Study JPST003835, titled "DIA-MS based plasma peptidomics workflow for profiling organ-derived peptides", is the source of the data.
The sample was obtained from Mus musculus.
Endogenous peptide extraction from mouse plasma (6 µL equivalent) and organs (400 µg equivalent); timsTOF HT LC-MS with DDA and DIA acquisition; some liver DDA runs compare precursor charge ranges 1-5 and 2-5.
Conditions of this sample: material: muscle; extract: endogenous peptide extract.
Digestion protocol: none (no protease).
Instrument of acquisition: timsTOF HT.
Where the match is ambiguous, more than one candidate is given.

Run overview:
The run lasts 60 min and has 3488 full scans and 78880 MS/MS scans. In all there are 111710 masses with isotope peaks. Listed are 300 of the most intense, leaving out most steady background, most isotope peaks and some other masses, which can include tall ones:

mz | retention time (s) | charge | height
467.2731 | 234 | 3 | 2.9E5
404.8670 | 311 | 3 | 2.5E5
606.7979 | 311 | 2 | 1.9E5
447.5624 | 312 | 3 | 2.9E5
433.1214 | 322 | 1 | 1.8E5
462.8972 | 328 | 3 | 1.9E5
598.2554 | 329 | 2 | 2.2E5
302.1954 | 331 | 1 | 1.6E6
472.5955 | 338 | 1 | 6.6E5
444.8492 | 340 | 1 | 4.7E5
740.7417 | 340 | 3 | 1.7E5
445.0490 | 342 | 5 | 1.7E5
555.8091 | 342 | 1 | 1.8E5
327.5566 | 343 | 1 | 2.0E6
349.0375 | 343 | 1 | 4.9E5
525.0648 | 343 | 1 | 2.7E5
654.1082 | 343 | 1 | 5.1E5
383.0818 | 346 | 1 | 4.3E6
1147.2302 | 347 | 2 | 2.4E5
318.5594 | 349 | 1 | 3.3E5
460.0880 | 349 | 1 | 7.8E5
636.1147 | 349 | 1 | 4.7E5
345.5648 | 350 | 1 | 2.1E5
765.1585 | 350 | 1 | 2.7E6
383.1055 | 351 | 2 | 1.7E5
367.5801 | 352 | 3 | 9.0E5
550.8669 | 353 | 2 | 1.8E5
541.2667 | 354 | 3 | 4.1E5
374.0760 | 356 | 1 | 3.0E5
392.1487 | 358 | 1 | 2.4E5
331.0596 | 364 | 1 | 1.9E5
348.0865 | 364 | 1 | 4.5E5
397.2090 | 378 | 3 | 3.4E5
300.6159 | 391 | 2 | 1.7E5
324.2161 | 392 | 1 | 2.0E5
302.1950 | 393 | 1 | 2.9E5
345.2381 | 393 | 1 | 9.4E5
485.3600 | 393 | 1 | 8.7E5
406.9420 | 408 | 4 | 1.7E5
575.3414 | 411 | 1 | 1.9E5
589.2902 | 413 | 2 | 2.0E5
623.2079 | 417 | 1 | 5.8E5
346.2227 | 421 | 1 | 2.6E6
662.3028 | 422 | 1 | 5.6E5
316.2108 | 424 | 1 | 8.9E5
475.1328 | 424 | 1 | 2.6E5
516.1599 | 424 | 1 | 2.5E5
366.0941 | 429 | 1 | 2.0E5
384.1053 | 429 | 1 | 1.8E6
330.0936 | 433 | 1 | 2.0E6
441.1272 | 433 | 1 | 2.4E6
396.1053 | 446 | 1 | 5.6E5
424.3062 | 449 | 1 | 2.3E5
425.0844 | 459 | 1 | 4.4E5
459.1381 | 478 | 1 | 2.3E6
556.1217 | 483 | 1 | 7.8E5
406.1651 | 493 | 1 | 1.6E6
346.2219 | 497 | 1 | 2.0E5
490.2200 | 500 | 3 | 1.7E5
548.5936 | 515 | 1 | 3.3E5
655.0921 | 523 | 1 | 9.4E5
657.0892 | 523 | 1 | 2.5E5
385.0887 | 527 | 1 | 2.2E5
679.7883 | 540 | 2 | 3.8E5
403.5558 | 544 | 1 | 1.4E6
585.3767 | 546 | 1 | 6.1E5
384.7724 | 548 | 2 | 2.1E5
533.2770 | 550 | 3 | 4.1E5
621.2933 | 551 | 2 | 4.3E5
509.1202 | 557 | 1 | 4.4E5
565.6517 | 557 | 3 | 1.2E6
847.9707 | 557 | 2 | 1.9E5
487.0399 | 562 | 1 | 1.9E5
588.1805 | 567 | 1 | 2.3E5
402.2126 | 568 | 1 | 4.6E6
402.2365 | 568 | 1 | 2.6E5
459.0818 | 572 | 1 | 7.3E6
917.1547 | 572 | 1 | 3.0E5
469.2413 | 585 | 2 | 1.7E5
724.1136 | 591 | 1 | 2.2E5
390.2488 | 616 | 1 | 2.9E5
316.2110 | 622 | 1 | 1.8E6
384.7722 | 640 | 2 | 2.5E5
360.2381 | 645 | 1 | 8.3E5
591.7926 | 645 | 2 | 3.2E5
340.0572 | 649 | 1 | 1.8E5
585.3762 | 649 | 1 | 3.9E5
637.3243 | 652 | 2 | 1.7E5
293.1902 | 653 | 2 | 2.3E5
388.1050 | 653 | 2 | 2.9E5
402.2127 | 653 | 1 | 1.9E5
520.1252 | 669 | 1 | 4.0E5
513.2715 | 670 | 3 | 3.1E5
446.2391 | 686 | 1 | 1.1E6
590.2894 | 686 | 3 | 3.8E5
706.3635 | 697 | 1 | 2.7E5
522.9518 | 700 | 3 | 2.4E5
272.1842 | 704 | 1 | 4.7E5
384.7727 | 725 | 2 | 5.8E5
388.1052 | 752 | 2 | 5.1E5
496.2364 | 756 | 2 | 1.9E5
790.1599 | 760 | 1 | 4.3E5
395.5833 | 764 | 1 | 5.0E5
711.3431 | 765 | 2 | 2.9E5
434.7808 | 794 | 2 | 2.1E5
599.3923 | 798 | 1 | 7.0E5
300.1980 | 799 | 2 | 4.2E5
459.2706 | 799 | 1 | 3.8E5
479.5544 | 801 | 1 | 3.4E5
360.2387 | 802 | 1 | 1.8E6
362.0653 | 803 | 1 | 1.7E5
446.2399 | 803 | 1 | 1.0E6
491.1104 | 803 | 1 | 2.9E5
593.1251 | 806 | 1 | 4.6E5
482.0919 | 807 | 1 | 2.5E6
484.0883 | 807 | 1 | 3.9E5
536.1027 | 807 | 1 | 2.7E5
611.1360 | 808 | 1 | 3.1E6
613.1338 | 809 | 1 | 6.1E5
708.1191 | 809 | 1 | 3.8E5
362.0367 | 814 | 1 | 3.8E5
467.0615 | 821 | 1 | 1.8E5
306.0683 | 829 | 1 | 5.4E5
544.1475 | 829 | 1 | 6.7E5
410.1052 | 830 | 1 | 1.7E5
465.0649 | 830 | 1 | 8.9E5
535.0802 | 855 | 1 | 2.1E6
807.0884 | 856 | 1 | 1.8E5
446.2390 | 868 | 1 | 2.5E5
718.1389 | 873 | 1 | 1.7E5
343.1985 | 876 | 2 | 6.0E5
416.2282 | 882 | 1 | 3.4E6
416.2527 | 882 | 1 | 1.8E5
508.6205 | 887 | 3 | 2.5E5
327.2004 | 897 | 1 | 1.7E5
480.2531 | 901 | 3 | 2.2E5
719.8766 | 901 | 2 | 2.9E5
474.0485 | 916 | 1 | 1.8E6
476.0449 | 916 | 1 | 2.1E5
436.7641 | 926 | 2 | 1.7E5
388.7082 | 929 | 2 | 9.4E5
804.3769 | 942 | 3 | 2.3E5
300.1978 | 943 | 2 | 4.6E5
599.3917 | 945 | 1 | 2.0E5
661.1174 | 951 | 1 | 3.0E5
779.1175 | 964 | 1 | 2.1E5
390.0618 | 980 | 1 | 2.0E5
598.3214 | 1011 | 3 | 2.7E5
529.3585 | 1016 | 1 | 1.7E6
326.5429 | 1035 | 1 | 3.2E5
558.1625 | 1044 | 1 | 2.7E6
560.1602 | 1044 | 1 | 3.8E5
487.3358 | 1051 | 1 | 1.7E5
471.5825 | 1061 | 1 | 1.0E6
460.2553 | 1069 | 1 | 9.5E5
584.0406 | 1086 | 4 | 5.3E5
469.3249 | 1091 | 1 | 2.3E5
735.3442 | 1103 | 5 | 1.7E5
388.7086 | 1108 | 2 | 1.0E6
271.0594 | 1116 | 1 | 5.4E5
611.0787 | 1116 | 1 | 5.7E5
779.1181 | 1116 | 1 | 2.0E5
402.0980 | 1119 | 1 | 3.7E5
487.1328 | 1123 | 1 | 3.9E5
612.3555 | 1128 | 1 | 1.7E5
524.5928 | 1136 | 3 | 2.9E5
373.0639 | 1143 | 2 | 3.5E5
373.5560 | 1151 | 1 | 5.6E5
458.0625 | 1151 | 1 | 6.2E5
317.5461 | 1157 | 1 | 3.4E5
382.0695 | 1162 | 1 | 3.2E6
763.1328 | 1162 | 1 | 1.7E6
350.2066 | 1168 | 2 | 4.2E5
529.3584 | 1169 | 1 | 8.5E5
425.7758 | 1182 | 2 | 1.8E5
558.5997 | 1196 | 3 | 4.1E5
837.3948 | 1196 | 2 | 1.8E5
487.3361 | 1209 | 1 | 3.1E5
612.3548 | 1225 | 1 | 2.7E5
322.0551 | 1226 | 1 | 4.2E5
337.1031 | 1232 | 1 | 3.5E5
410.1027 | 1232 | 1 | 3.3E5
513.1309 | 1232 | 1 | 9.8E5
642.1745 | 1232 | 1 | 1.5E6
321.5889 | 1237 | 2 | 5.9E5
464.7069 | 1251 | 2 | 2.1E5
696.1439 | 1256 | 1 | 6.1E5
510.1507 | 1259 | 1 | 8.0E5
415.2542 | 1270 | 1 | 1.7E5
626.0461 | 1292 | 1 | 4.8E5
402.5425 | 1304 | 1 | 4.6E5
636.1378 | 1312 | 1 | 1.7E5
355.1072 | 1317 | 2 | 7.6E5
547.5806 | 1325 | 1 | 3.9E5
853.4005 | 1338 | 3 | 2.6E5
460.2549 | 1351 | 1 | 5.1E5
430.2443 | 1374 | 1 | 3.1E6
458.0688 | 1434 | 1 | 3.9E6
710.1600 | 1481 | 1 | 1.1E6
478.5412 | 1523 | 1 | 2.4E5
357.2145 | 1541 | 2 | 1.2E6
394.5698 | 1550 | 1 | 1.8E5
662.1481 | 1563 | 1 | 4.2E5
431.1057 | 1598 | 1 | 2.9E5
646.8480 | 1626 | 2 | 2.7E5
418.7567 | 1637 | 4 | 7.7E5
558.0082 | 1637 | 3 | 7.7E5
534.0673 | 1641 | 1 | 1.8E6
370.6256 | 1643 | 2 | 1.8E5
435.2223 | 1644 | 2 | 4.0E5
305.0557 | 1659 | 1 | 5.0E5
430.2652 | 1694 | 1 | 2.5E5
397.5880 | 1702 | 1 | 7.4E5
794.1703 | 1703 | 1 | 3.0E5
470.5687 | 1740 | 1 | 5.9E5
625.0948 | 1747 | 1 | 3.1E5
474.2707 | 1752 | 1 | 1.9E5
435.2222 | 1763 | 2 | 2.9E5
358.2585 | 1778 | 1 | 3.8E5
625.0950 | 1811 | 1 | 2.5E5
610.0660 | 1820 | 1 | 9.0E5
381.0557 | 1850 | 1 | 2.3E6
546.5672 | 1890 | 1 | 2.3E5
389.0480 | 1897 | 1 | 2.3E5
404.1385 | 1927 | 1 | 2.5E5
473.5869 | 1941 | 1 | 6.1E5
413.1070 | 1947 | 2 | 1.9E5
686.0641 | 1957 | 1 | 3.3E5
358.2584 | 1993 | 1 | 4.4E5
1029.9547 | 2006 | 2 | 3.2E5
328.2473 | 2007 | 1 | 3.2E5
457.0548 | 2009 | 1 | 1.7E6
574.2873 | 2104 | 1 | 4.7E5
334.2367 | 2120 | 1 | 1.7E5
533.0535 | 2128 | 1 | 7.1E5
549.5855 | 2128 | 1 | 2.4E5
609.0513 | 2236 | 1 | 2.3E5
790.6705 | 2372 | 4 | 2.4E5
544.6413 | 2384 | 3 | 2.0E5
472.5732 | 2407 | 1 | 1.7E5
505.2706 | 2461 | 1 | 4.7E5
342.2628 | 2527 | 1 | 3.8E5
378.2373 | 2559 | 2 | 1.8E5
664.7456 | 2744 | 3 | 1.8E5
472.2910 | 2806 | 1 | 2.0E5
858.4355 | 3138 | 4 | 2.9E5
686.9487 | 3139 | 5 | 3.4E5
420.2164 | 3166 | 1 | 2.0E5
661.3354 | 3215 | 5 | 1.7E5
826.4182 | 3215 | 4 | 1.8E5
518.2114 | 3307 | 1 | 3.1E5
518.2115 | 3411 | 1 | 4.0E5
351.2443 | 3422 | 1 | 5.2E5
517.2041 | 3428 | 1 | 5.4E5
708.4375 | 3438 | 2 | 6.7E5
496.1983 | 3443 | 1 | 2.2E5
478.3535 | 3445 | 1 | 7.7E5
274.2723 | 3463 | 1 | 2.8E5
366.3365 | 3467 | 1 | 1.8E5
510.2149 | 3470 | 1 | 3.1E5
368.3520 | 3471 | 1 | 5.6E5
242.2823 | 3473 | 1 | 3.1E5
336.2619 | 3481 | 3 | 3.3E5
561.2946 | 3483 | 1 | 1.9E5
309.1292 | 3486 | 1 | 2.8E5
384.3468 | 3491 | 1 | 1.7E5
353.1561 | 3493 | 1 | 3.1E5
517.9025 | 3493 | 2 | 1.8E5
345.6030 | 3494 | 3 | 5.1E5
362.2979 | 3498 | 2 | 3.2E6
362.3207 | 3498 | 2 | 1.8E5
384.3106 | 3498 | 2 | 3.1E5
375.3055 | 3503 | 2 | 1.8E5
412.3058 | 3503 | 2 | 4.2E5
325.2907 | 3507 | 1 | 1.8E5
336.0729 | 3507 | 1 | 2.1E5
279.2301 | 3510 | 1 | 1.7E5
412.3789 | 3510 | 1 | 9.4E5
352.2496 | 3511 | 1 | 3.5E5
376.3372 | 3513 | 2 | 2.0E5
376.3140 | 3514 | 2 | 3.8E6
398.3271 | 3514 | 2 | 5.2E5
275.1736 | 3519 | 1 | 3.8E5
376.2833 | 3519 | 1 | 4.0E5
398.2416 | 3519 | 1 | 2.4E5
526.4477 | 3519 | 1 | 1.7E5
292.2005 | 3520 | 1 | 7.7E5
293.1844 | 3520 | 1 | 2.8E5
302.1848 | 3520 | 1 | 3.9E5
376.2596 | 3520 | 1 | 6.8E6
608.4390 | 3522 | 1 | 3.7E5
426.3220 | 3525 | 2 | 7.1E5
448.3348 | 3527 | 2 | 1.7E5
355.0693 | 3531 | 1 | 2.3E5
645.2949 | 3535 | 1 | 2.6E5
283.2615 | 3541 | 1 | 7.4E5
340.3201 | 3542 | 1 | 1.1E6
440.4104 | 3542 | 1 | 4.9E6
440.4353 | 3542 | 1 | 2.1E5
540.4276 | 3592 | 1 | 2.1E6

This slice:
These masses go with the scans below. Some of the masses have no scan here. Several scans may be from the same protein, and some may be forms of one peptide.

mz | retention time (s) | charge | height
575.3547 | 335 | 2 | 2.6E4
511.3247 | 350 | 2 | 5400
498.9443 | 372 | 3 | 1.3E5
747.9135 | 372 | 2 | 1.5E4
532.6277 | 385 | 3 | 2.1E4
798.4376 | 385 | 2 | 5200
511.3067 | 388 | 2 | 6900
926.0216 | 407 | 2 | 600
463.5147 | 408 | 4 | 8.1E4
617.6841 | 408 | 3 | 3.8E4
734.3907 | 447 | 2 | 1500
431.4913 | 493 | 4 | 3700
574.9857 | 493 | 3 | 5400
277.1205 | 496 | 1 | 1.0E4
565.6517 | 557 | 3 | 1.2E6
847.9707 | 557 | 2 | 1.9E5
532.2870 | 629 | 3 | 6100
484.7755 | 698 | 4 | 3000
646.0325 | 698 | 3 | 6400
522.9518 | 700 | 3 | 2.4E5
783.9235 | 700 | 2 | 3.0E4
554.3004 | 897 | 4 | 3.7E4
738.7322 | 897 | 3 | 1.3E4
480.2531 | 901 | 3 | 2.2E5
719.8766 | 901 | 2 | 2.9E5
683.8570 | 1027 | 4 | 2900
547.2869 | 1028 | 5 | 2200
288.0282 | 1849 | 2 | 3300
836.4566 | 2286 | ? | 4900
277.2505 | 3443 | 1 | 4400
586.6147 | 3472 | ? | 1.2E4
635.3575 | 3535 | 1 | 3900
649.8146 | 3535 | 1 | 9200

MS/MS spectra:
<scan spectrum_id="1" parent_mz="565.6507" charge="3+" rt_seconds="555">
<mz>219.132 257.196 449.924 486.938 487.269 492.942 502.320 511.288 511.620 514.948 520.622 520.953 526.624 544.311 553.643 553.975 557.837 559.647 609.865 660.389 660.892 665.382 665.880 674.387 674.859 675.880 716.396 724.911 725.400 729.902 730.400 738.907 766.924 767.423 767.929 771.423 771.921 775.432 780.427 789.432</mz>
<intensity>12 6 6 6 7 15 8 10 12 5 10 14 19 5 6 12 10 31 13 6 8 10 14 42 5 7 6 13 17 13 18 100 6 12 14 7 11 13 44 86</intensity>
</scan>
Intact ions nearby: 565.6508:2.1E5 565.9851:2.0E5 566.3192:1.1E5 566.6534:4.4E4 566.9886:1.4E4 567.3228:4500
Best candidate: KKTKEKFLQSEETV, fairly high, 90%
Source protein: Seminal vesicle secretory protein 4 (Svs4, P18419)
Peak assignments:
y2 219.13
b2 257.20
b8^2 502.32
b10^2 609.87
b11^2 674.39
b12^2 738.91
b13^2 789.43
b9-NH3^2 557.84
b11-H2O^2 665.38
b11-NH3^2 665.88
b12-H2O^2 729.90
b12-NH3^2 730.40
b13-H2O^2 780.43
parent-H2O^3 559.65

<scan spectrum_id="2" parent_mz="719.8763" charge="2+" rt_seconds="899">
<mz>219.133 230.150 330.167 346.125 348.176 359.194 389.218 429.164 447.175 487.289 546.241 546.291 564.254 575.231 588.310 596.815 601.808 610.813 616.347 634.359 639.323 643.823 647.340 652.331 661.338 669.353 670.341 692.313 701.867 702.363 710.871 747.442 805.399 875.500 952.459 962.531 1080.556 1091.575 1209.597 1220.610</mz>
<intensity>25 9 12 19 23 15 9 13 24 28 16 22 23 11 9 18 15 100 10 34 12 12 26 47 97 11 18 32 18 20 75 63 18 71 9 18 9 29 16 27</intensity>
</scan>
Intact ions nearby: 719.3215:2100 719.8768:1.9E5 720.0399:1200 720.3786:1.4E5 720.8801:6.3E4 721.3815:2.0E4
Compared with scan 1, this peptide measures about 256.19 Da lighter. Recurring here: scan 1's y2. Shifted by that mass, divided by the ion's charge: that scan's b11^2 to 546.29 (b9^2 here), b12^2 to 610.81 (b10^2 here), b13^2 to 661.34 (b11^2 here).
Best candidate: TKEKFLQSEETV, high, 99%
Source protein: Seminal vesicle secretory protein 4 (Svs4, P18419)
Peak assignments:
y2 219.13
y3 348.18
y5 564.25
y6 692.31
y7 805.40
y8 952.46
y9 1080.56
y10 1209.60
y11^2 669.35
b2 230.15
b3 359.19
b4 487.29
b5 634.36
b6 747.44
b7 875.50
b8 962.53
b9 1091.58
b9^2 546.29
b10 1220.61
b10^2 610.81
b11^2 661.34
y3-H2O 330.17
y5-H2O 546.24
b5-H2O 616.35
b10-H2O^2 601.81
b11-H2O^2 652.33
parent-H2O^2 710.87
internal SEE 346.13
internal FLQ 389.22
internal SEET 447.18

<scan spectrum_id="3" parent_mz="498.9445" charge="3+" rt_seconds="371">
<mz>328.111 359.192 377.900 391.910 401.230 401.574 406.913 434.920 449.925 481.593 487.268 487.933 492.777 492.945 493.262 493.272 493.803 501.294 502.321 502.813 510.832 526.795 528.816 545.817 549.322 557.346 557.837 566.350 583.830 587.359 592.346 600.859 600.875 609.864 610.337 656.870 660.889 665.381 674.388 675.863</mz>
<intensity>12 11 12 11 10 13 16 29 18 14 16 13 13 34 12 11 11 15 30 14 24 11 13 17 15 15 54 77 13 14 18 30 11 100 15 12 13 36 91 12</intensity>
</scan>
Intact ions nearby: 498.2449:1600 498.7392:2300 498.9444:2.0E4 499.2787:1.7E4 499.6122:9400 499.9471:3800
Compared with scan 1, the neutral mass is about 200.12 Da lighter. Recurring here: that scan's b8^2, b10^2 and b11^2.
Best candidate: KKTKEKFLQSEE, fairly high, 90%
Source protein: Seminal vesicle secretory protein 4 (Svs4, P18419)
Peak assignments:
b8^2 502.32
b9^2 566.35
b10^2 609.86
b11^2 674.39
b8-NH3^2 493.80
b9-H2O^2 557.35
b9-NH3^2 557.84
b10-H2O^2 600.86
b11-H2O^2 665.38
parent-H2O^3 492.95
parent-NH3^3 493.27
internal TKE 359.19

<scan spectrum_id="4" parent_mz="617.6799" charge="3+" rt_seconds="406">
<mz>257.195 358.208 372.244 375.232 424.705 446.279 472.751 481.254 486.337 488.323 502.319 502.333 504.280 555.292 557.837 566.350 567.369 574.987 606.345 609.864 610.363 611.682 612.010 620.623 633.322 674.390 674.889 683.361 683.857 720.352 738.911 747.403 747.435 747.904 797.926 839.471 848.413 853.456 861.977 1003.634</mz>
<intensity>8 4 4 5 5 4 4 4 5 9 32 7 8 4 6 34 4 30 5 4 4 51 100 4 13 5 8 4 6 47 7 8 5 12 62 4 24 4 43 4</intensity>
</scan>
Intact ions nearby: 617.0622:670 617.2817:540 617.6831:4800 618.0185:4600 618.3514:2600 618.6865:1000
Compared with scan 1, this peptide measures about 156.09 Da heavier. Recurring here: that scan's b2, b8^2, b10^2, b11^2 and b12^2.
Best candidate: KKTKEKFLQSEETVR, high, 99%
Source protein: Seminal vesicle secretory protein 4 (Svs4, P18419)
Peak assignments:
y3 375.23
y4 504.28
y5 633.32
y6 720.35
y7 848.41
y7^2 424.71
y8^2 481.25
y11^2 683.36
y12^2 747.40
y13^2 797.93
y14^2 861.98
y14^3 574.99
b2 257.20
b4 486.34
b6^2 372.24
b8 1003.63
b8^2 502.32
b9^2 566.35
b10^2 609.86
b11^2 674.39
b12^2 738.91
y3-NH3 358.21
y14-NH3^2 853.46
b9-NH3^2 557.84
parent-H2O^3 611.68
parent-NH3^3 612.01
b10^2 iso1 610.36
y11^2 iso1 683.86
y12^2 iso1 747.90

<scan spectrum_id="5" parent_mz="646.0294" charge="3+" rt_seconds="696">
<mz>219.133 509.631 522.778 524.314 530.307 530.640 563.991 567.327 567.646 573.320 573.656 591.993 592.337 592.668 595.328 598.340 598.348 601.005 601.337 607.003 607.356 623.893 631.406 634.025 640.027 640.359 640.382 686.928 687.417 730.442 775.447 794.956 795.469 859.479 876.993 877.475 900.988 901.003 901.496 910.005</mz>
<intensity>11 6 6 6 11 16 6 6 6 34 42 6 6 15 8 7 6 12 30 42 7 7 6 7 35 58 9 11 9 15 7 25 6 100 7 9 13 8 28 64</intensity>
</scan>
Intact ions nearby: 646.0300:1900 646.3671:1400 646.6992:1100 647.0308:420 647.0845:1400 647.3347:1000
Against scan 1, this peptide measures about 241.14 Da heavier. Shared peaks include scan 1's y2. Shifted by that mass, divided by the ion's charge: that scan's b10^2 to 730.44 (b13^2 here), b11^2 to 794.96 (b14^2 here), b12^2 to 859.48 (b15^2 here), b13^2 to 910.01 (b16^2 here).
Best candidate: AIGKKTKEKFLQSEETV, fairly high, 90%
Source protein: Seminal vesicle secretory protein 4 (Svs4, P18419)
Peak assignments:
y2 219.13
b12^2 686.93
b13^2 730.44
b14^2 794.96
b15^2 859.48
b16^2 910.01
b16-H2O^2 901.00
b16-NH3^2 901.50
parent-H2O^3 640.03
parent-NH3^3 640.36

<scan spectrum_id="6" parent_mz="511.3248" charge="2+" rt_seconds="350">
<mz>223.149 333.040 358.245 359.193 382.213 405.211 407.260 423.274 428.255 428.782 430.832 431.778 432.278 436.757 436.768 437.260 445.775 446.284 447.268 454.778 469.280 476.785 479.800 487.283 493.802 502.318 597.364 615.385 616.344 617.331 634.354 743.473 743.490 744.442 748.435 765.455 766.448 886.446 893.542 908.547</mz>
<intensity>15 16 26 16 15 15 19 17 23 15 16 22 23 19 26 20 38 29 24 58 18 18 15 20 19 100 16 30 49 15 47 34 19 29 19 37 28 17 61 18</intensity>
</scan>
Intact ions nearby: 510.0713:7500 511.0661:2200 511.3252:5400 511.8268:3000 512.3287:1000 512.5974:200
Best candidate: KKTKEKFL, high, 99%
Source protein: Seminal vesicle secretory protein 4 (Svs4, P18419)
Peak assignments:
y3 407.26
y6 765.46
y7 893.54
y7^2 447.27
b3 358.25
b5 615.39
b6 743.47
b7^2 445.78
y6-NH3 748.44
b5-H2O 597.36
b7-H2O^2 436.77
b7-NH3^2 437.26
parent-H2O^2 502.32
internal TKE 359.19
internal EKF 405.21
internal KTKE 487.28

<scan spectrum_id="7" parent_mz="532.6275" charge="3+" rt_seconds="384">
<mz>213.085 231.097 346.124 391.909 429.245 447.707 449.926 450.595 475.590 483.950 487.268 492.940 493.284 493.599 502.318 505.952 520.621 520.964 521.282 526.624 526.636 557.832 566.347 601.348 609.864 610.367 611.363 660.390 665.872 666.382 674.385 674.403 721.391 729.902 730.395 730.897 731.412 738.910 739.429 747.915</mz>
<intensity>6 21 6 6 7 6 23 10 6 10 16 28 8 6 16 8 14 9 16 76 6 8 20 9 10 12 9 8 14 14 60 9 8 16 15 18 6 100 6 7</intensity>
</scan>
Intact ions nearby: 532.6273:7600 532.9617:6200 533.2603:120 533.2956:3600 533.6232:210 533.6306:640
Against scan 1, the neutral mass is about 99.07 Da lighter. Recurring here: scan 1's b8^2, b10^2, b11^2 and b12^2.
Best candidate: KKTKEKFLQSEET, fairly high, 90%
Source protein: Seminal vesicle secretory protein 4 (Svs4, P18419)
Peak assignments:
b8^2 502.32
b9^2 566.35
b10^2 609.86
b11^2 674.39
b12^2 738.91
y2-H2O 231.10
b9-NH3^2 557.83
b10-NH3^2 601.35
b11-NH3^2 665.87
b12-H2O^2 729.90
b12-NH3^2 730.40
parent-H2O^3 526.62
internal SEE 346.12
b10^2 iso1 610.37
b12-NH3^2 iso1 730.90

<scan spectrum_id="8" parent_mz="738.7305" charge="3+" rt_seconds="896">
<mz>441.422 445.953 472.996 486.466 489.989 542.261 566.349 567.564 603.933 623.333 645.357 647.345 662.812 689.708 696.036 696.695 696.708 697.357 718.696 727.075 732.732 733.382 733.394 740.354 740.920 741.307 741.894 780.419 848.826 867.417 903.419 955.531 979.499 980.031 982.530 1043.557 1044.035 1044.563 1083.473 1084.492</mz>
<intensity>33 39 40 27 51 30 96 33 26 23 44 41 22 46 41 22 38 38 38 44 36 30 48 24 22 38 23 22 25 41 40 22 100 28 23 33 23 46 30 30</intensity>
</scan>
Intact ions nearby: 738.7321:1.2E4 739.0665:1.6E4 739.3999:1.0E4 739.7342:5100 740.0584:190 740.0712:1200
Against scan 4, this peptide measures about 363.15 Da heavier. The peaks in common include that scan's b9^2. Moved by the same mass, divided by the ion's charge: that scan's y4 to 867.42 (y7 here), y13^2 to 979.50 (y16^2 here), y14^2 to 1043.56 (y17^2 here), y14^3 to 696.04 (y17^3 here).
Best candidate: KKTKEKFLQSEETVRESF, fairly high, 90%
Source protein: Seminal vesicle secretory protein 4 (Svs4, P18419)
Peak assignments:
y7 867.42
y9^2 542.26
y11^2 662.81
y16^2 979.50
y17^2 1043.56
y17^3 696.04
b9^2 566.35
b13-H2O^2 780.42
parent-H2O^3 732.73

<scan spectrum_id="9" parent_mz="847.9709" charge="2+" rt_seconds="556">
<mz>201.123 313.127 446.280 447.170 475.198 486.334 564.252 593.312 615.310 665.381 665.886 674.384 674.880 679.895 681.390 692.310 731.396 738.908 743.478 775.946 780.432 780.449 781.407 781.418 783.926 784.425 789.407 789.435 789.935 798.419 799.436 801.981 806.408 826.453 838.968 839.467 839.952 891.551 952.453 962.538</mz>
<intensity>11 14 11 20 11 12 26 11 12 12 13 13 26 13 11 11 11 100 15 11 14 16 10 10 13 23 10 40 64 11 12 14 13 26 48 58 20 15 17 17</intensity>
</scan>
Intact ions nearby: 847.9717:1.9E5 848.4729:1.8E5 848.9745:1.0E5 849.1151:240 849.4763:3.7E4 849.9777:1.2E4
Same neutral mass as scan 1, at another charge and at about the same time. Shared peaks include scan 1's b11^2, b12^2 and b13^2.
Best candidate: KKTKEKFLQSEETV, high, 99%
Source protein: Seminal vesicle secretory protein 4 (Svs4, P18419)
Peak assignments:
y5 564.25
y6 692.31
y8 952.45
y13^2 783.93
b4 486.33
b6 743.48
b11^2 674.38
b12^2 738.91
b13^2 789.44
y2-H2O 201.12
b11-H2O^2 665.38
b13-H2O^2 780.43
parent-H2O^2 838.97
parent-NH3^2 839.47
internal SEET 447.17
b11-H2O^2 iso1 665.89
y13^2 iso1 784.43
b13^2 iso1 789.94

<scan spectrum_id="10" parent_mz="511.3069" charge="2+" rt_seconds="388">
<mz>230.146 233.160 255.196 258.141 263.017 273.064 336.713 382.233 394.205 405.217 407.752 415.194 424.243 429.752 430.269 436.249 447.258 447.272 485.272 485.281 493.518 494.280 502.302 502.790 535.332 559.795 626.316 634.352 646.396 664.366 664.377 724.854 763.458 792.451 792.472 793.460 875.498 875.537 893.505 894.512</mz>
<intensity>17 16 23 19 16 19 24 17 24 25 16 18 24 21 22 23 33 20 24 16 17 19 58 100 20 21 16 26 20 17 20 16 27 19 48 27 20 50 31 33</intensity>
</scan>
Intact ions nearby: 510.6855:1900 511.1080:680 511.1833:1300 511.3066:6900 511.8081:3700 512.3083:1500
Best candidate: KTKEKFLQ, fairly high, 95%
Source protein: Seminal vesicle secretory protein 4 (Svs4, P18419)
Peak assignments:
y4 535.33
y5 664.37
y6 792.45
y7 893.51
y7^2 447.26
b2 230.15
b7 875.54
y7-H2O 875.50
b7-NH3^2 429.75
parent-H2O^2 502.30
parent-NH3^2 502.79
y7 iso1 894.51

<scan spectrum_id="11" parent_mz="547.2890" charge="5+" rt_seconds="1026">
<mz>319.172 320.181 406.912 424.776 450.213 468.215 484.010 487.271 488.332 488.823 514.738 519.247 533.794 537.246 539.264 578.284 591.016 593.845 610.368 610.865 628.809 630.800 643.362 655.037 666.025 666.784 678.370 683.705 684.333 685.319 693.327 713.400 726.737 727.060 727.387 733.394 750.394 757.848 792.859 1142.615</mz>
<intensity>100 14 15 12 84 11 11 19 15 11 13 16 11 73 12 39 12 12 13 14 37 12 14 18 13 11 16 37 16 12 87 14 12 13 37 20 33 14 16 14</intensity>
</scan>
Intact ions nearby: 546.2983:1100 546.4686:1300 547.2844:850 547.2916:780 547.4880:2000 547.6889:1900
Best candidate: KKTKEKFLQSEETVRESFSMGSR, fairly high, 90%
Source protein: Seminal vesicle secretory protein 4 (Svs4, P18419)
Peak assignments:
y3 319.17
y4 450.21
y5 537.25
y10^2 578.28
y11^2 628.81
y12^2 693.33
y13^2 757.85
b10^3 406.91
b17^3 683.71
y14-NH3^2 792.86

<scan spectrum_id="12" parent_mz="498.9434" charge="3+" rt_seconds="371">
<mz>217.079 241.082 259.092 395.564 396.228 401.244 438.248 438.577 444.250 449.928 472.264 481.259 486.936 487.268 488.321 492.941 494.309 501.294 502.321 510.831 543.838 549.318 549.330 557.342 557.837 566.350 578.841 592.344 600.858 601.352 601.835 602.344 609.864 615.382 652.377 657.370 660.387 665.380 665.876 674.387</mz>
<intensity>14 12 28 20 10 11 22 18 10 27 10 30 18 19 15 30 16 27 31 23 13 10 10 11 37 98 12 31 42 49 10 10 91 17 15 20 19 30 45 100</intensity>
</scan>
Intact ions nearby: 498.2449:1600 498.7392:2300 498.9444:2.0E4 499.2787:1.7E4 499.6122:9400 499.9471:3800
The same precursor as scan 3 and at about the same time. The peaks in common include scan 3's b8^2, b9^2, b10^2 and b11^2.
Best candidate: KKTKEKFLQSEE, fairly high, 90%
Source protein: Seminal vesicle secretory protein 4 (Svs4, P18419)
Peak assignments:
b5 615.38
b8^2 502.32
b9^2 566.35
b10^2 609.86
b11^2 674.39
y2-H2O 259.09
b9-H2O^2 557.34
b9-NH3^2 557.84
b10-H2O^2 600.86
b10-NH3^2 601.35
b11-H2O^2 665.38
b11-NH3^2 665.88
parent-H2O^3 492.94

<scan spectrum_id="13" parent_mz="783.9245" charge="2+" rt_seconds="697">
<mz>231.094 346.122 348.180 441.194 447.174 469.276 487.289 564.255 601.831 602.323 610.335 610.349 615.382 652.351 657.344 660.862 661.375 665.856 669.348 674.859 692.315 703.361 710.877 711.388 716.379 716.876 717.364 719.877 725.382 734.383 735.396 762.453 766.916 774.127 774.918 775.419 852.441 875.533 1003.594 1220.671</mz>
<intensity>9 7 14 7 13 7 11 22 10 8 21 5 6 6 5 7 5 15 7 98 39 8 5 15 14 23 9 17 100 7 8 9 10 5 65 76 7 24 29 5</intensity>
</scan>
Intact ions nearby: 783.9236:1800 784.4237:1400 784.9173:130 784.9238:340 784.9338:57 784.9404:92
Against scan 9, this peptide measures about 128.09 Da lighter. The peaks in common include scan 9's y5 and y6. Shifted by that mass, divided by the ion's charge: that scan's b6 to 615.38 (b5 here), b11^2 to 610.34 (b10^2 here), b12^2 to 674.86 (b11^2 here), b13^2 to 725.38 (b12^2 here), y13^2 to 719.88 (y12^2 here).
Best candidate: KTKEKFLQSEETV, high, 99%
Source protein: Seminal vesicle secretory protein 4 (Svs4, P18419)
Peak assignments:
y3 348.18
y5 564.26
y6 692.32
y11^2 669.35
y12^2 719.88
b4 487.29
b5 615.38
b6 762.45
b7 875.53
b8 1003.59
b10^2 610.34
b11^2 674.86
b12^2 725.38
y12-H2O^2 710.88
b4-H2O 469.28
b10-NH3^2 601.83
b11-H2O^2 665.86
b12-H2O^2 716.38
b12-NH3^2 716.88
parent-H2O^2 774.92
parent-NH3^2 775.42
internal SEE 346.12
internal SEET 447.17

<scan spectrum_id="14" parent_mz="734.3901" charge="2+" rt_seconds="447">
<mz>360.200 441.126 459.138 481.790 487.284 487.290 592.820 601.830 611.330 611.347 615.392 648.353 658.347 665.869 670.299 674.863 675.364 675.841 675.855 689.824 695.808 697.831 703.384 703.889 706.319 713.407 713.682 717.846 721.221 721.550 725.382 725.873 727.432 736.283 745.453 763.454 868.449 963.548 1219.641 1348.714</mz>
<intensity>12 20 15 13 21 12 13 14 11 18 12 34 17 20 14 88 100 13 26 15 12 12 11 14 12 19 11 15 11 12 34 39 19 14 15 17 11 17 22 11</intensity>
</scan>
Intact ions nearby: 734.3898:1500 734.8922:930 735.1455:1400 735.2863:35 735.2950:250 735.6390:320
Against scan 13, the neutral mass is about 99.07 Da lighter. The peaks in common include that scan's b4, b5 and b11^2.
Best candidate: KTKEKFLQSEET, fairly high, 90%
Source protein: Seminal vesicle secretory protein 4 (Svs4, P18419)
Peak assignments:
y6 706.32
b4 487.29
b5 615.39
b11 1348.71
b11^2 674.86
b10-NH3^2 601.83
b11-H2O^2 665.87
parent-H2O^2 725.38
parent-NH3^2 725.87
b11^2 iso1 675.36

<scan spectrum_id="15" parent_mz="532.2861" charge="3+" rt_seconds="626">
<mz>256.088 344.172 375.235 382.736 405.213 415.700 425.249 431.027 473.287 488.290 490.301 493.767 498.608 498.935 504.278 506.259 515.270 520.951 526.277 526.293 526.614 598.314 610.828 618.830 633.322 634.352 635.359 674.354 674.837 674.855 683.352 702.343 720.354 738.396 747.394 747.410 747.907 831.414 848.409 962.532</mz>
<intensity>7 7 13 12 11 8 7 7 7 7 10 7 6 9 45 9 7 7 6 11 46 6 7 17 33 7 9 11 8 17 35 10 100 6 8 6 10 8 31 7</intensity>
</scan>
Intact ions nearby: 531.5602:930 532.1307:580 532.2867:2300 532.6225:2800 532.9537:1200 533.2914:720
Against scan 2, the neutral mass is about 156.10 Da heavier. Recurring here: scan 2's b5 and b8. Shifted by that mass, divided by the ion's charge: that scan's y2 to 375.24 (y3 here), y3 to 504.28 (y4 here), y5 to 720.35 (y6 here), y6 to 848.41 (y7 here), y11^2 to 747.39 (y12^2 here).
Best candidate: TKEKFLQSEETVR, high, 99%
Source protein: Seminal vesicle secretory protein 4 (Svs4, P18419)
Peak assignments:
y3 375.24
y4 504.28
y5 633.32
y6 720.35
y7 848.41
y10^2 618.83
y11^2 683.35
y12^2 747.39
b5 634.35
b8 962.53
y6-H2O 702.34
y7-H2O^2 415.70
y11-H2O^2 674.35
y11-NH3^2 674.84
y12-H2O^2 738.40
parent-H2O^3 526.28
parent-NH3^3 526.61
internal EKF 405.21
y11-H2O^2 iso1 674.86

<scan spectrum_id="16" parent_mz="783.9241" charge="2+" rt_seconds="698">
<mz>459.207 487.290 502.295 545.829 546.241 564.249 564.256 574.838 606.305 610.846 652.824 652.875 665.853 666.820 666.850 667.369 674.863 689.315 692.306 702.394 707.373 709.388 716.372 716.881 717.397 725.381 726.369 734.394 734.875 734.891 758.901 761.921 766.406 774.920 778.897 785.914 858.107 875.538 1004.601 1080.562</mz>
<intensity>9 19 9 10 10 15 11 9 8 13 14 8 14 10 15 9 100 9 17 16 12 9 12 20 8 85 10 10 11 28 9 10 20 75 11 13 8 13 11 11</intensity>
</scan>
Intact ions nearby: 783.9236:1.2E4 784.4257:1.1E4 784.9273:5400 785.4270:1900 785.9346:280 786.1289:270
Same precursor as scan 13 and at about the same time. The peaks in common include that scan's b4, b7, b11^2, b12^2, y5 and y6.
Best candidate: KTKEKFLQSEETV, fairly high, 90%
Source protein: Seminal vesicle secretory protein 4 (Svs4, P18419)
Peak assignments:
y5 564.25
y6 692.31
y9 1080.56
b4 487.29
b7 875.54
b8^2 502.30
b11^2 674.86
b12^2 725.38
y4-H2O 459.21
y5-H2O 546.24
b11-H2O^2 665.85
b12-H2O^2 716.37
b12-NH3^2 716.88
parent-H2O^2 774.92

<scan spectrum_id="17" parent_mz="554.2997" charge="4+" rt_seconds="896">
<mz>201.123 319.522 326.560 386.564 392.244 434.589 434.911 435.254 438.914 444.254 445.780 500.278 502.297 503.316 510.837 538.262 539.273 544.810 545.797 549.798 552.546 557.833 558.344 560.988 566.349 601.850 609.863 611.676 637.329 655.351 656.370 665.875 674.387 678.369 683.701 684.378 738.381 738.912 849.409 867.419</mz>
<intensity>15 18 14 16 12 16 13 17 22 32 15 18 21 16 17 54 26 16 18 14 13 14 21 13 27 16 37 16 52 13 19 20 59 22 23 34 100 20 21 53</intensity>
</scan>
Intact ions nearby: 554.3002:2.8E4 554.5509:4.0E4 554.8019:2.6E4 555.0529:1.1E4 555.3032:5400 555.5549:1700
Against scan 4, the neutral mass is about 363.15 Da heavier. Recurring here: that scan's b9^2, b10^2, b11^2 and b12^2. Moved by the same mass: that scan's y3 to 738.38 (y6 here), y4 to 867.42 (y7 here).
Best candidate: KKTKEKFLQSEETVRESF, high, 99%
Source protein: Seminal vesicle secretory protein 4 (Svs4, P18419)
Peak assignments:
y4 538.26
y5 637.33
y6 738.38
y7 867.42
b7^2 445.78
b9^2 566.35
b10^2 609.86
b11^2 674.39
b12^2 738.91
b15^3 611.68
b17^3 683.70
y7-H2O 849.41
b9-NH3^2 557.83
b11-NH3^2 665.88
parent-H2O^4 549.80
internal TV 201.12

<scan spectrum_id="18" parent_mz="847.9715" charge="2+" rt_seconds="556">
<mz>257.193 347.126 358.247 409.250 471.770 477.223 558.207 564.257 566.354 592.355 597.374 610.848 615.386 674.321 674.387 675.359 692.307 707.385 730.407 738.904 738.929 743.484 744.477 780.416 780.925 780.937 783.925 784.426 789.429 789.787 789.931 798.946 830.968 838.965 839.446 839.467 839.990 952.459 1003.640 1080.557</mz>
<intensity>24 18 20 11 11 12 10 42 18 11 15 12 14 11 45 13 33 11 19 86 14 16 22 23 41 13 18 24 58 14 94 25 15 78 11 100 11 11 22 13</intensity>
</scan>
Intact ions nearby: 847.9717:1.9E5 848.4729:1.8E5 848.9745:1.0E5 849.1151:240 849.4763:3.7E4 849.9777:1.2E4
Same precursor as scan 9 and at about the same time. Recurring here: scan 9's b6, b11^2, b12^2, b13^2, y5, y6, y8 and y13^2.
Best candidate: KKTKEKFLQSEETV, high, 99%
Source protein: Seminal vesicle secretory protein 4 (Svs4, P18419)
Peak assignments:
y4 477.22
y5 564.26
y6 692.31
y8 952.46
y9 1080.56
y13^2 783.93
b2 257.19
b3 358.25
b5 615.39
b6 743.48
b8 1003.64
b9^2 566.35
b11^2 674.39
b12^2 738.90
b13^2 789.43
b5-H2O 597.37
b12-NH3^2 730.41
b13-H2O^2 780.42
b13-NH3^2 780.93
parent-H2O^2 838.97
parent-NH3^2 839.47
y13^2 iso1 784.43
b13^2 iso1 789.93

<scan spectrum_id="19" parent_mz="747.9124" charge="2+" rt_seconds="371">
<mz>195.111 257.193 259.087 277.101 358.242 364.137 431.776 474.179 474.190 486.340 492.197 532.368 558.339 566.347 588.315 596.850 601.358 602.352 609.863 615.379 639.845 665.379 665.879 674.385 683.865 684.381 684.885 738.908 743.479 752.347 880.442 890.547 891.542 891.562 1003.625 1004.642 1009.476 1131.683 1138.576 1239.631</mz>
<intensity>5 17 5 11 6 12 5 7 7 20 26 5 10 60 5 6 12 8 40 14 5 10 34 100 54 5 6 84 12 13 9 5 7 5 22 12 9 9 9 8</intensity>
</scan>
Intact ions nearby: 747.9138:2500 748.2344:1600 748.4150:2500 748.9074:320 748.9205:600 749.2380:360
The same neutral mass as scan 3, at another charge and at about the same time. The peaks in common include that scan's b9^2, b10^2 and b11^2.
Best candidate: KKTKEKFLQSEE, high, 99%
Source protein: Seminal vesicle secretory protein 4 (Svs4, P18419)
Peak assignments:
y2 277.10
y3 364.14
y4 492.20
y6 752.35
y7 880.44
y8 1009.48
y11^2 683.87
b2 257.19
b3 358.24
b4 486.34
b5 615.38
b6 743.48
b7 890.55
b8 1003.63
b9 1131.68
b9^2 566.35
b10^2 609.86
b11^2 674.39
y4-H2O 474.18
b10-NH3^2 601.36
b11-H2O^2 665.38
b11-NH3^2 665.88
parent-H2O^2 738.91

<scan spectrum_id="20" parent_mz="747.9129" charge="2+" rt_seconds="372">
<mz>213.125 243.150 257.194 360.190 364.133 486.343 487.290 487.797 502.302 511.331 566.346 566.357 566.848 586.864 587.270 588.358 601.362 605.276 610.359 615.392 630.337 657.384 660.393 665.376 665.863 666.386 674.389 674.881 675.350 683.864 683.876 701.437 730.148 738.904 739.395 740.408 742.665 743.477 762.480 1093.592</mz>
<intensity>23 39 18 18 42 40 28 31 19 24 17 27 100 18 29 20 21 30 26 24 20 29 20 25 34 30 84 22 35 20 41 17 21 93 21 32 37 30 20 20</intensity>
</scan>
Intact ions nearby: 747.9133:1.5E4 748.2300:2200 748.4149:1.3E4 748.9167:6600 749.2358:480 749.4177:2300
Same precursor as scan 19 and at about the same time. The peaks in common include that scan's b2, b4, b5, b6, b9^2, b11^2, y3 and y11^2.
Best candidate: KKTKEKFLQSEE, high, 99%
Source protein: Seminal vesicle secretory protein 4 (Svs4, P18419)
Peak assignments:
y3 364.13
y5 605.28
y11^2 683.86
b2 257.19
b4 486.34
b5 615.39
b6 743.48
b9^2 566.35
b11^2 674.39
y5-H2O 587.27
y11-NH3^2 675.35
b10-NH3^2 601.36
b11-H2O^2 665.38
b11-NH3^2 665.86
parent-H2O^2 738.90
parent-NH3^2 739.40
internal KTKE 487.29

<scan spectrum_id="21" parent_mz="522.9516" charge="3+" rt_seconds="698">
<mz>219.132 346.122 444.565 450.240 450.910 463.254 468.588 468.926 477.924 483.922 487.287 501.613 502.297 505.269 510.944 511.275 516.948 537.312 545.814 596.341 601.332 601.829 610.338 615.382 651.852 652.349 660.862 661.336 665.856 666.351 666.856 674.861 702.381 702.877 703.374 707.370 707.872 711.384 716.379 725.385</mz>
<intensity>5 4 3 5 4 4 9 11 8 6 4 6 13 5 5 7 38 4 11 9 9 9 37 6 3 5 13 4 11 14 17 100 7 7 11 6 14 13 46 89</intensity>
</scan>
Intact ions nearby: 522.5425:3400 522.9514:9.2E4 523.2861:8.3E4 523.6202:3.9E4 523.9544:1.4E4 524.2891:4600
The same neutral mass as scan 16, at another charge and at about the same time. Recurring here: that scan's b4, b8^2, b11^2 and b12^2.
Best candidate: KTKEKFLQSEETV, high, 99%
Source protein: Seminal vesicle secretory protein 4 (Svs4, P18419)
Peak assignments:
y2 219.13
b4 487.29
b5 615.38
b8^2 502.30
b9^2 545.81
b10^2 610.34
b11^2 674.86
b12^2 725.39
b9-NH3^2 537.31
b10-H2O^2 601.33
b10-NH3^2 601.83
b11-H2O^2 665.86
b11-NH3^2 666.35
b12-H2O^2 716.38
parent-H2O^3 516.95
internal SEE 346.12
b11-NH3^2 iso1 666.86

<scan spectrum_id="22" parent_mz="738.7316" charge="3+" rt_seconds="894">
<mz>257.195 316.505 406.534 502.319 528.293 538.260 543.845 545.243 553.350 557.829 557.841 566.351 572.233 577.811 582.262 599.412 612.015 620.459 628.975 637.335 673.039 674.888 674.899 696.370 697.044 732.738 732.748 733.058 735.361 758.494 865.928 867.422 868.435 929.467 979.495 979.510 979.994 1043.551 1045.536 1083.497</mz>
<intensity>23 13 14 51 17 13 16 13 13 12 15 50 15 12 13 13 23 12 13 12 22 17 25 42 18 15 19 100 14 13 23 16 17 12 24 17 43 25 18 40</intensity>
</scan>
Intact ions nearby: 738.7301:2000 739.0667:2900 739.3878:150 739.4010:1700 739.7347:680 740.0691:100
The same neutral mass as scan 17, in a different charge state and at about the same time. Recurring here: that scan's b9^2, y4, y5 and y7.
Best candidate: KKTKEKFLQSEETVRESF, fairly high, 90%
Source protein: Seminal vesicle secretory protein 4 (Svs4, P18419)
Peak assignments:
y4 538.26
y5 637.34
y7 867.42
y9 1083.50
y16^2 979.50
y17^2 1043.55
b2 257.20
b8^2 502.32
b9^2 566.35
b9-NH3^2 557.83
parent-H2O^3 732.74
parent-NH3^3 733.06
y16^2 iso1 979.99

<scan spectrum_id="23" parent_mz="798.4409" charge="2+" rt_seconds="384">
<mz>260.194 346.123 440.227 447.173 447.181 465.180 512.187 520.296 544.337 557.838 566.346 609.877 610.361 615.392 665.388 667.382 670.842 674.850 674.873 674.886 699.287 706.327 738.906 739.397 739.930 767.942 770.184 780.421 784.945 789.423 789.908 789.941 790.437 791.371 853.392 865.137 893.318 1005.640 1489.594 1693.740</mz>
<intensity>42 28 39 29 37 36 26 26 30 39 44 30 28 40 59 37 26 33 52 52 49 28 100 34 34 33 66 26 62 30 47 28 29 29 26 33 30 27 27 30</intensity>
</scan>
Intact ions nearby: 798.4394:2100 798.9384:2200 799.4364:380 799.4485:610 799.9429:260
Relative to scan 9, the neutral mass is about 99.06 Da lighter. Recurring here: that scan's b12^2. Shifted by that mass: scan 9's y5 to 465.18 (y4 here), y8 to 853.39 (y7 here).
Best candidate: KKTKEKFLQSEET, fairly high, 90%
Source protein: Seminal vesicle secretory protein 4 (Svs4, P18419)
Peak assignments:
y4 465.18
y6 706.33
y7 853.39
b5 615.39
b9^2 566.35
b12^2 738.91
y4-H2O 447.17
b9-NH3^2 557.84
b11-H2O^2 665.39
parent-H2O^2 789.42
parent-NH3^2 789.91
internal SEE 346.12

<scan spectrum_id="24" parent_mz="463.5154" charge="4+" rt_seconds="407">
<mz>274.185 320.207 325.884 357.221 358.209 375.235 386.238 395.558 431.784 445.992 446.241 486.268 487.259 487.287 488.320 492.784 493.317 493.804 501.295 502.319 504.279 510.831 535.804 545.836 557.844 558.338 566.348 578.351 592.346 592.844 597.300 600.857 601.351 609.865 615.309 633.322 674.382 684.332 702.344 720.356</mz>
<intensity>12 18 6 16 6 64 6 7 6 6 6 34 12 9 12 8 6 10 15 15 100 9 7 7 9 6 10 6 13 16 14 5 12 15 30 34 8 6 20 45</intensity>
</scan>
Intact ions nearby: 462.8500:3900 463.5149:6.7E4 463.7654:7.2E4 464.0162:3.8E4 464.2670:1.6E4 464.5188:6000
The same neutral mass as scan 4, at another charge and at about the same time. The peaks in common include scan 4's b8^2, b9^2, b10^2, b11^2, y3, y4, y5 and y6.
Best candidate: KKTKEKFLQSEETVR, fairly high, 90%
Source protein: Seminal vesicle secretory protein 4 (Svs4, P18419)
Peak assignments:
y2 274.19
y3 375.24
y4 504.28
y5 633.32
y6 720.36
b8^2 502.32
b9^2 566.35
b10^2 609.87
b11^2 674.38
y3-H2O 357.22
y3-NH3 358.21
y4-H2O 486.27
y5-H2O 615.31
y6-H2O 702.34
b8-H2O^2 493.32
b8-NH3^2 493.80
b10-H2O^2 600.86
b10-NH3^2 601.35
internal KEK 386.24
internal KTKE 487.29

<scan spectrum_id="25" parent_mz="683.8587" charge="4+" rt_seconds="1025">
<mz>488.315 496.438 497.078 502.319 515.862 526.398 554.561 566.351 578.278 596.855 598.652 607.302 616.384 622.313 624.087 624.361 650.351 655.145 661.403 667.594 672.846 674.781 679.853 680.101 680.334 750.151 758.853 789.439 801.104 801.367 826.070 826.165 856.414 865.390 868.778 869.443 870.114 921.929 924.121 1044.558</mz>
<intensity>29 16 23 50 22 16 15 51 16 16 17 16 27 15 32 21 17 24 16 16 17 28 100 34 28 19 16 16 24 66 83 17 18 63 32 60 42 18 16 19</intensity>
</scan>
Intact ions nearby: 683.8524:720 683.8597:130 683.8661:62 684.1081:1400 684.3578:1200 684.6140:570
Compared with scan 8, the neutral mass is about 518.24 Da heavier. The peaks in common include that scan's b9^2. Moved by the same mass, divided by the ion's charge: scan 8's y9^2 to 801.37 (y14^2 here), y11^2 to 921.93 (y16^2 here), y17^3 to 868.78 (y22^3 here).
Best candidate: KKTKEKFLQSEETVRESFSMGSR, fairly high, 90%
Source protein: Seminal vesicle secretory protein 4 (Svs4, P18419)
Peak assignments:
y10^2 578.28
y14^2 801.37
y15^2 865.39
y16^2 921.93
y21^3 826.07
y22^3 868.78
b8^2 502.32
b9^2 566.35
b13^2 789.44

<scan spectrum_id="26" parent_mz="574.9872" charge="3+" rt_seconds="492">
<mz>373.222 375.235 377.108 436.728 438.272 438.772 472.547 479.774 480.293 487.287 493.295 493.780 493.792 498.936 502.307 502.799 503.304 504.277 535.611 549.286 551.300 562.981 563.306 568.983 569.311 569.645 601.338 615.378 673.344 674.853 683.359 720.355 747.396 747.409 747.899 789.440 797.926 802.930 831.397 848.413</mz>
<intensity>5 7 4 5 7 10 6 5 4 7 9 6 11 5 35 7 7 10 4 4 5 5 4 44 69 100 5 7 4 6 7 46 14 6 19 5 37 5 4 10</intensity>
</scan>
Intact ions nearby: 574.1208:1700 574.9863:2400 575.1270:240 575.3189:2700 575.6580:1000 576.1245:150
Against scan 4, this peptide measures about 128.08 Da lighter. Recurring here: scan 4's y3, y4, y6, y7, y11^2, y12^2 and y13^2. Moved by the same mass, divided by the ion's charge: that scan's b8^2 to 438.27 (b7^2 here), b9^2 to 502.31 (b8^2 here).
Best candidate: KTKEKFLQSEETVR, high, 99%
Source protein: Seminal vesicle secretory protein 4 (Svs4, P18419)
Peak assignments:
y3 375.24
y4 504.28
y6 720.36
y7 848.41
y11^2 683.36
y12^2 747.40
y13^2 797.93
b4 487.29
b5 615.38
b7^2 438.27
b8^2 502.31
b11^2 674.85
y7-NH3 831.40
b6-NH3^2 373.22
b8-H2O^2 493.30
b8-NH3^2 493.79
b10-H2O^2 601.34
parent-H2O^3 568.98
parent-NH3^3 569.31
parent-NH3^3 iso1 569.65
y12^2 iso1 747.90

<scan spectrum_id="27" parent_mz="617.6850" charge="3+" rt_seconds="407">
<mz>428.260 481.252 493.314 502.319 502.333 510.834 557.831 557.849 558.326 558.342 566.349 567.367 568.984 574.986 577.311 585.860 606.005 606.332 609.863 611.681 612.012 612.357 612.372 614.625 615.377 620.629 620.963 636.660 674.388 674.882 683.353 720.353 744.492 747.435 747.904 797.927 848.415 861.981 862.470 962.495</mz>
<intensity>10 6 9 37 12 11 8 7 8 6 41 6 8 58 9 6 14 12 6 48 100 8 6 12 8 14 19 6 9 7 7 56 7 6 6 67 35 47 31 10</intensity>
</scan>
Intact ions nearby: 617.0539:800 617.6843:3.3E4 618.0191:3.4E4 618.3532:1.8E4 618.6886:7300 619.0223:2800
The same neutral mass as scan 24, in a different charge state and at about the same time. The peaks in common include that scan's b8^2, b9^2, b10^2, b11^2 and y6.
Best candidate: KKTKEKFLQSEETVR, high, 99%
Source protein: Seminal vesicle secretory protein 4 (Svs4, P18419)
Peak assignments:
y6 720.35
y7 848.42
y8^2 481.25
y11^2 683.35
y13^2 797.93
y14^2 861.98
y14^3 574.99
b5 615.38
b8^2 502.32
b9^2 566.35
b10^2 609.86
b11^2 674.39
b8-H2O^2 493.31
b9-NH3^2 557.83
parent-H2O^3 611.68
parent-NH3^3 612.01

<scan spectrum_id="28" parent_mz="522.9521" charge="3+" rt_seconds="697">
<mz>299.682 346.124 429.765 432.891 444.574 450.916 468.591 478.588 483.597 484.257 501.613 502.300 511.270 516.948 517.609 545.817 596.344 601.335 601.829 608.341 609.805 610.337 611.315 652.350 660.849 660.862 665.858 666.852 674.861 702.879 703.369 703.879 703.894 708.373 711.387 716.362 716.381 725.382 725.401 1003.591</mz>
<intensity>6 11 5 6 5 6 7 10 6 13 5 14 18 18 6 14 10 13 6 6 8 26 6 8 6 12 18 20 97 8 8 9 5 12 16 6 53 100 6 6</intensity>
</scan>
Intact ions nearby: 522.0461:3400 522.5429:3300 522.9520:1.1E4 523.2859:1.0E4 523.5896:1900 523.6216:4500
Same neutral mass as scan 13, in a different charge state and at about the same time. Recurring here: scan 13's b8, b10^2, b11^2 and b12^2.
Best candidate: KTKEKFLQSEETV, fairly high, 90%
Source protein: Seminal vesicle secretory protein 4 (Svs4, P18419)
Peak assignments:
b8 1003.59
b8^2 502.30
b9^2 545.82
b10^2 610.34
b11^2 674.86
b12^2 725.38
b5-NH3^2 299.68
b10-H2O^2 601.34
b10-NH3^2 601.83
b11-H2O^2 665.86
b12-H2O^2 716.38
parent-H2O^3 516.95
internal SEE 346.12

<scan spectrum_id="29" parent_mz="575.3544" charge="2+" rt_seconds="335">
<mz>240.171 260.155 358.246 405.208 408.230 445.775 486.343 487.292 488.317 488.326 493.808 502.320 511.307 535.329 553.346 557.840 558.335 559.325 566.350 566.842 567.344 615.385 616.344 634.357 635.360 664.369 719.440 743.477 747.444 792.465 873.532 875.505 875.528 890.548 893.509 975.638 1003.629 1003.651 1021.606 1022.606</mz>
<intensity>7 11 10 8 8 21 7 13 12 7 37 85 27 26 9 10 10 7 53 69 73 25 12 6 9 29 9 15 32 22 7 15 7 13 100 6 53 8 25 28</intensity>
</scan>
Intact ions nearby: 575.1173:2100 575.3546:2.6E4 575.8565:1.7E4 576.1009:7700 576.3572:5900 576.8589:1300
Relative to scan 6, this peptide measures about 128.06 Da heavier. The peaks in common include that scan's b3, b5, b6 and b7^2. Moved by the same mass, divided by the ion's charge: that scan's y3 to 535.33 (y4 here), y6 to 893.51 (y7 here), y7 to 1021.61 (y8 here), y7^2 to 511.31 (y8^2 here).
Best candidate: KKTKEKFLQ, high, 99%
Source protein: Seminal vesicle secretory protein 4 (Svs4, P18419)
Peak assignments:
y4 535.33
y5 664.37
y6 792.47
y7 893.51
y8 1021.61
y8^2 511.31
b3 358.25
b4 486.34
b5 615.39
b6 743.48
b7 890.55
b7^2 445.78
b8 1003.63
b8^2 502.32
y7-H2O 875.51
b2-NH3 240.17
b8-NH3^2 493.81
a8 975.64
parent-H2O^2 566.35
parent-NH3^2 566.84
internal KTKE 487.29
parent-NH3^2 iso1 567.34
y8 iso1 1022.61

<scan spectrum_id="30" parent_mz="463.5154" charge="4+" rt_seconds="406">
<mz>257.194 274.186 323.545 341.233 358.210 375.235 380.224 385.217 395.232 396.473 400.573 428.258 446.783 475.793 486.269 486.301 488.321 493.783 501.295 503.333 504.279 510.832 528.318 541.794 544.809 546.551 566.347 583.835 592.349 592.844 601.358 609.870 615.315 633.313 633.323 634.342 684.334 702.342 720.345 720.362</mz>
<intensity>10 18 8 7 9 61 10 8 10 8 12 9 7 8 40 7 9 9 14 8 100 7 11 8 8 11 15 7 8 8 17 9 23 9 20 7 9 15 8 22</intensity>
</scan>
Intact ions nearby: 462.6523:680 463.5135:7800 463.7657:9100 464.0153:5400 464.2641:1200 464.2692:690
Same precursor as scan 24 and at about the same time. Shared peaks include that scan's b9^2, b10^2, y2, y3, y4, y5 and y6.
Best candidate: KKTKEKFLQSEETVR, fairly high, 90%
Source protein: Seminal vesicle secretory protein 4 (Svs4, P18419)
Peak assignments:
y2 274.19
y3 375.24
y4 504.28
y5 633.32
y6 720.35
b2 257.19
b9^2 566.35
b10^2 609.87
y3-NH3 358.21
y4-H2O 486.27
y5-H2O 615.32
y6-H2O 702.34
b10-NH3^2 601.36

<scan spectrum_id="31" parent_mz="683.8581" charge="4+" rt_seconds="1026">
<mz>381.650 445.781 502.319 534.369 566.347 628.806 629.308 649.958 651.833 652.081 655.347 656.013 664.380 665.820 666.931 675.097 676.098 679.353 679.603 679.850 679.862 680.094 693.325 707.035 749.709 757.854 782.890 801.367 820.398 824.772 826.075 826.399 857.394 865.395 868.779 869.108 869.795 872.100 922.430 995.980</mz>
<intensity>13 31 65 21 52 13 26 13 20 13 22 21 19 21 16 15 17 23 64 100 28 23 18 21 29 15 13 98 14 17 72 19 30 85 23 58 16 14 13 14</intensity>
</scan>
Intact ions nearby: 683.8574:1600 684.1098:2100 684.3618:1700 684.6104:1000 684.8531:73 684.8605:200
Same precursor as scan 25 and at about the same time. Shared peaks include scan 25's b8^2, b9^2, y14^2, y15^2, y21^3 and y22^3.
Best candidate: KKTKEKFLQSEETVRESFSMGSR, fairly high, 90%
Source protein: Seminal vesicle secretory protein 4 (Svs4, P18419)
Peak assignments:
y11^2 628.81
y12^2 693.33
y13^2 757.85
y14^2 801.37
y15^2 865.40
y21^3 826.08
y22^3 868.78
y22^4 651.83
b7^2 445.78
b8^2 502.32
b9^2 566.35
parent-H2O^4 679.35
parent-NH3^4 679.60
y22^4 iso1 652.08
parent-NH3^4 iso1 679.85
y22^3 iso1 869.11

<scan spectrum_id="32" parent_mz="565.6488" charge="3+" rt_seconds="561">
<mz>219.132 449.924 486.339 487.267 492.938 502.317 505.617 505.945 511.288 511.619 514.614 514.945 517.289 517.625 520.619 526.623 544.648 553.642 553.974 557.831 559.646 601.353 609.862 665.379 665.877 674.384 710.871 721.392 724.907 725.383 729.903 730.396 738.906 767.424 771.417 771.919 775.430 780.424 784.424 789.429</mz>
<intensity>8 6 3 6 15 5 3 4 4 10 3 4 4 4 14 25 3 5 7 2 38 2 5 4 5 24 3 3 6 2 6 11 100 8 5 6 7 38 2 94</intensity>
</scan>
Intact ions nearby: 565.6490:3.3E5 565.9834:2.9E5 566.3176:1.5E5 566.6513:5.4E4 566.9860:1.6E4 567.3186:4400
The same neutral mass as scan 9, in a different charge state and at about the same time. Shared peaks include scan 9's b4, b11^2, b12^2 and b13^2.
Best candidate: KKTKEKFLQSEETV, fairly high, 90%
Source protein: Seminal vesicle secretory protein 4 (Svs4, P18419)
Peak assignments:
y2 219.13
b4 486.34
b8^2 502.32
b10^2 609.86
b11^2 674.38
b12^2 738.91
b13^2 789.43
y12-H2O^2 710.87
b9-NH3^2 557.83
b10-NH3^2 601.35
b11-H2O^2 665.38
b11-NH3^2 665.88
b12-H2O^2 729.90
b12-NH3^2 730.40
b13-H2O^2 780.42
parent-H2O^3 559.65

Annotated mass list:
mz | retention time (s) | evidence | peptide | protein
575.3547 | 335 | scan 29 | KKTKEKFLQ | Svs4
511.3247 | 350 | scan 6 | KKTKEKFL | Svs4
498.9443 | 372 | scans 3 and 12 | KKTKEKFLQSEE | Svs4
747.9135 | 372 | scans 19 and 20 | KKTKEKFLQSEE | Svs4
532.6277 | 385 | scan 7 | KKTKEKFLQSEET | Svs4
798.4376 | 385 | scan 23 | KKTKEKFLQSEET | Svs4
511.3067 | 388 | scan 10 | KTKEKFLQ | Svs4
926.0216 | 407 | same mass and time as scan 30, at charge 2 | KKTKEKFLQSEETVR | Svs4
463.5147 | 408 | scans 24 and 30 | KKTKEKFLQSEETVR | Svs4
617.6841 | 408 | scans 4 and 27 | KKTKEKFLQSEETVR | Svs4
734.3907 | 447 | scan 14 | KTKEKFLQSEET | Svs4
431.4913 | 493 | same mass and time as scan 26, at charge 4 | KTKEKFLQSEETVR | Svs4
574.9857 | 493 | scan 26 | KTKEKFLQSEETVR | Svs4
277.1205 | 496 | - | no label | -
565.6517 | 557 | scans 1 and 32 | KKTKEKFLQSEETV | Svs4
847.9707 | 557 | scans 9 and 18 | KKTKEKFLQSEETV | Svs4
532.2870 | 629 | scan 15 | TKEKFLQSEETVR | Svs4
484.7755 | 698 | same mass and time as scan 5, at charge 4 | AIGKKTKEKFLQSEETV | Svs4
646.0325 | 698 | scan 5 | AIGKKTKEKFLQSEETV | Svs4
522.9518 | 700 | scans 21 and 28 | KTKEKFLQSEETV | Svs4
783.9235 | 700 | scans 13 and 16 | KTKEKFLQSEETV | Svs4
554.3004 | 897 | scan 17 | KKTKEKFLQSEETVRESF | Svs4
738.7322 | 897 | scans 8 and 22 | KKTKEKFLQSEETVRESF | Svs4
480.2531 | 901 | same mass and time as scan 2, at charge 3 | TKEKFLQSEETV | Svs4
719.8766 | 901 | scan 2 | TKEKFLQSEETV | Svs4
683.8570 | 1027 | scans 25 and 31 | KKTKEKFLQSEETVRESFSMGSR | Svs4
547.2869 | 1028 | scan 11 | KKTKEKFLQSEETVRESFSMGSR | Svs4
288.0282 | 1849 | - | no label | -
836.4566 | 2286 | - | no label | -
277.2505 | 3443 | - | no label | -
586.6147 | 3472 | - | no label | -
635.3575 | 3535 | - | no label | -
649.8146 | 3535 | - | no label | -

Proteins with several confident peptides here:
- Scans 1, 2, 3, 4, 5, 6, 7, 8, 9, 10, 11, 12, 13, 14, 15, 16, 17, 18, 19, 20, 21, 22, 23, 24, 25, 26, 27, 28, 29, 30, 31 and 32: 15 peptides of Seminal vesicle secretory protein 4 (Svs4, P18419). These scans cover residues 19-44 of its 113 residues.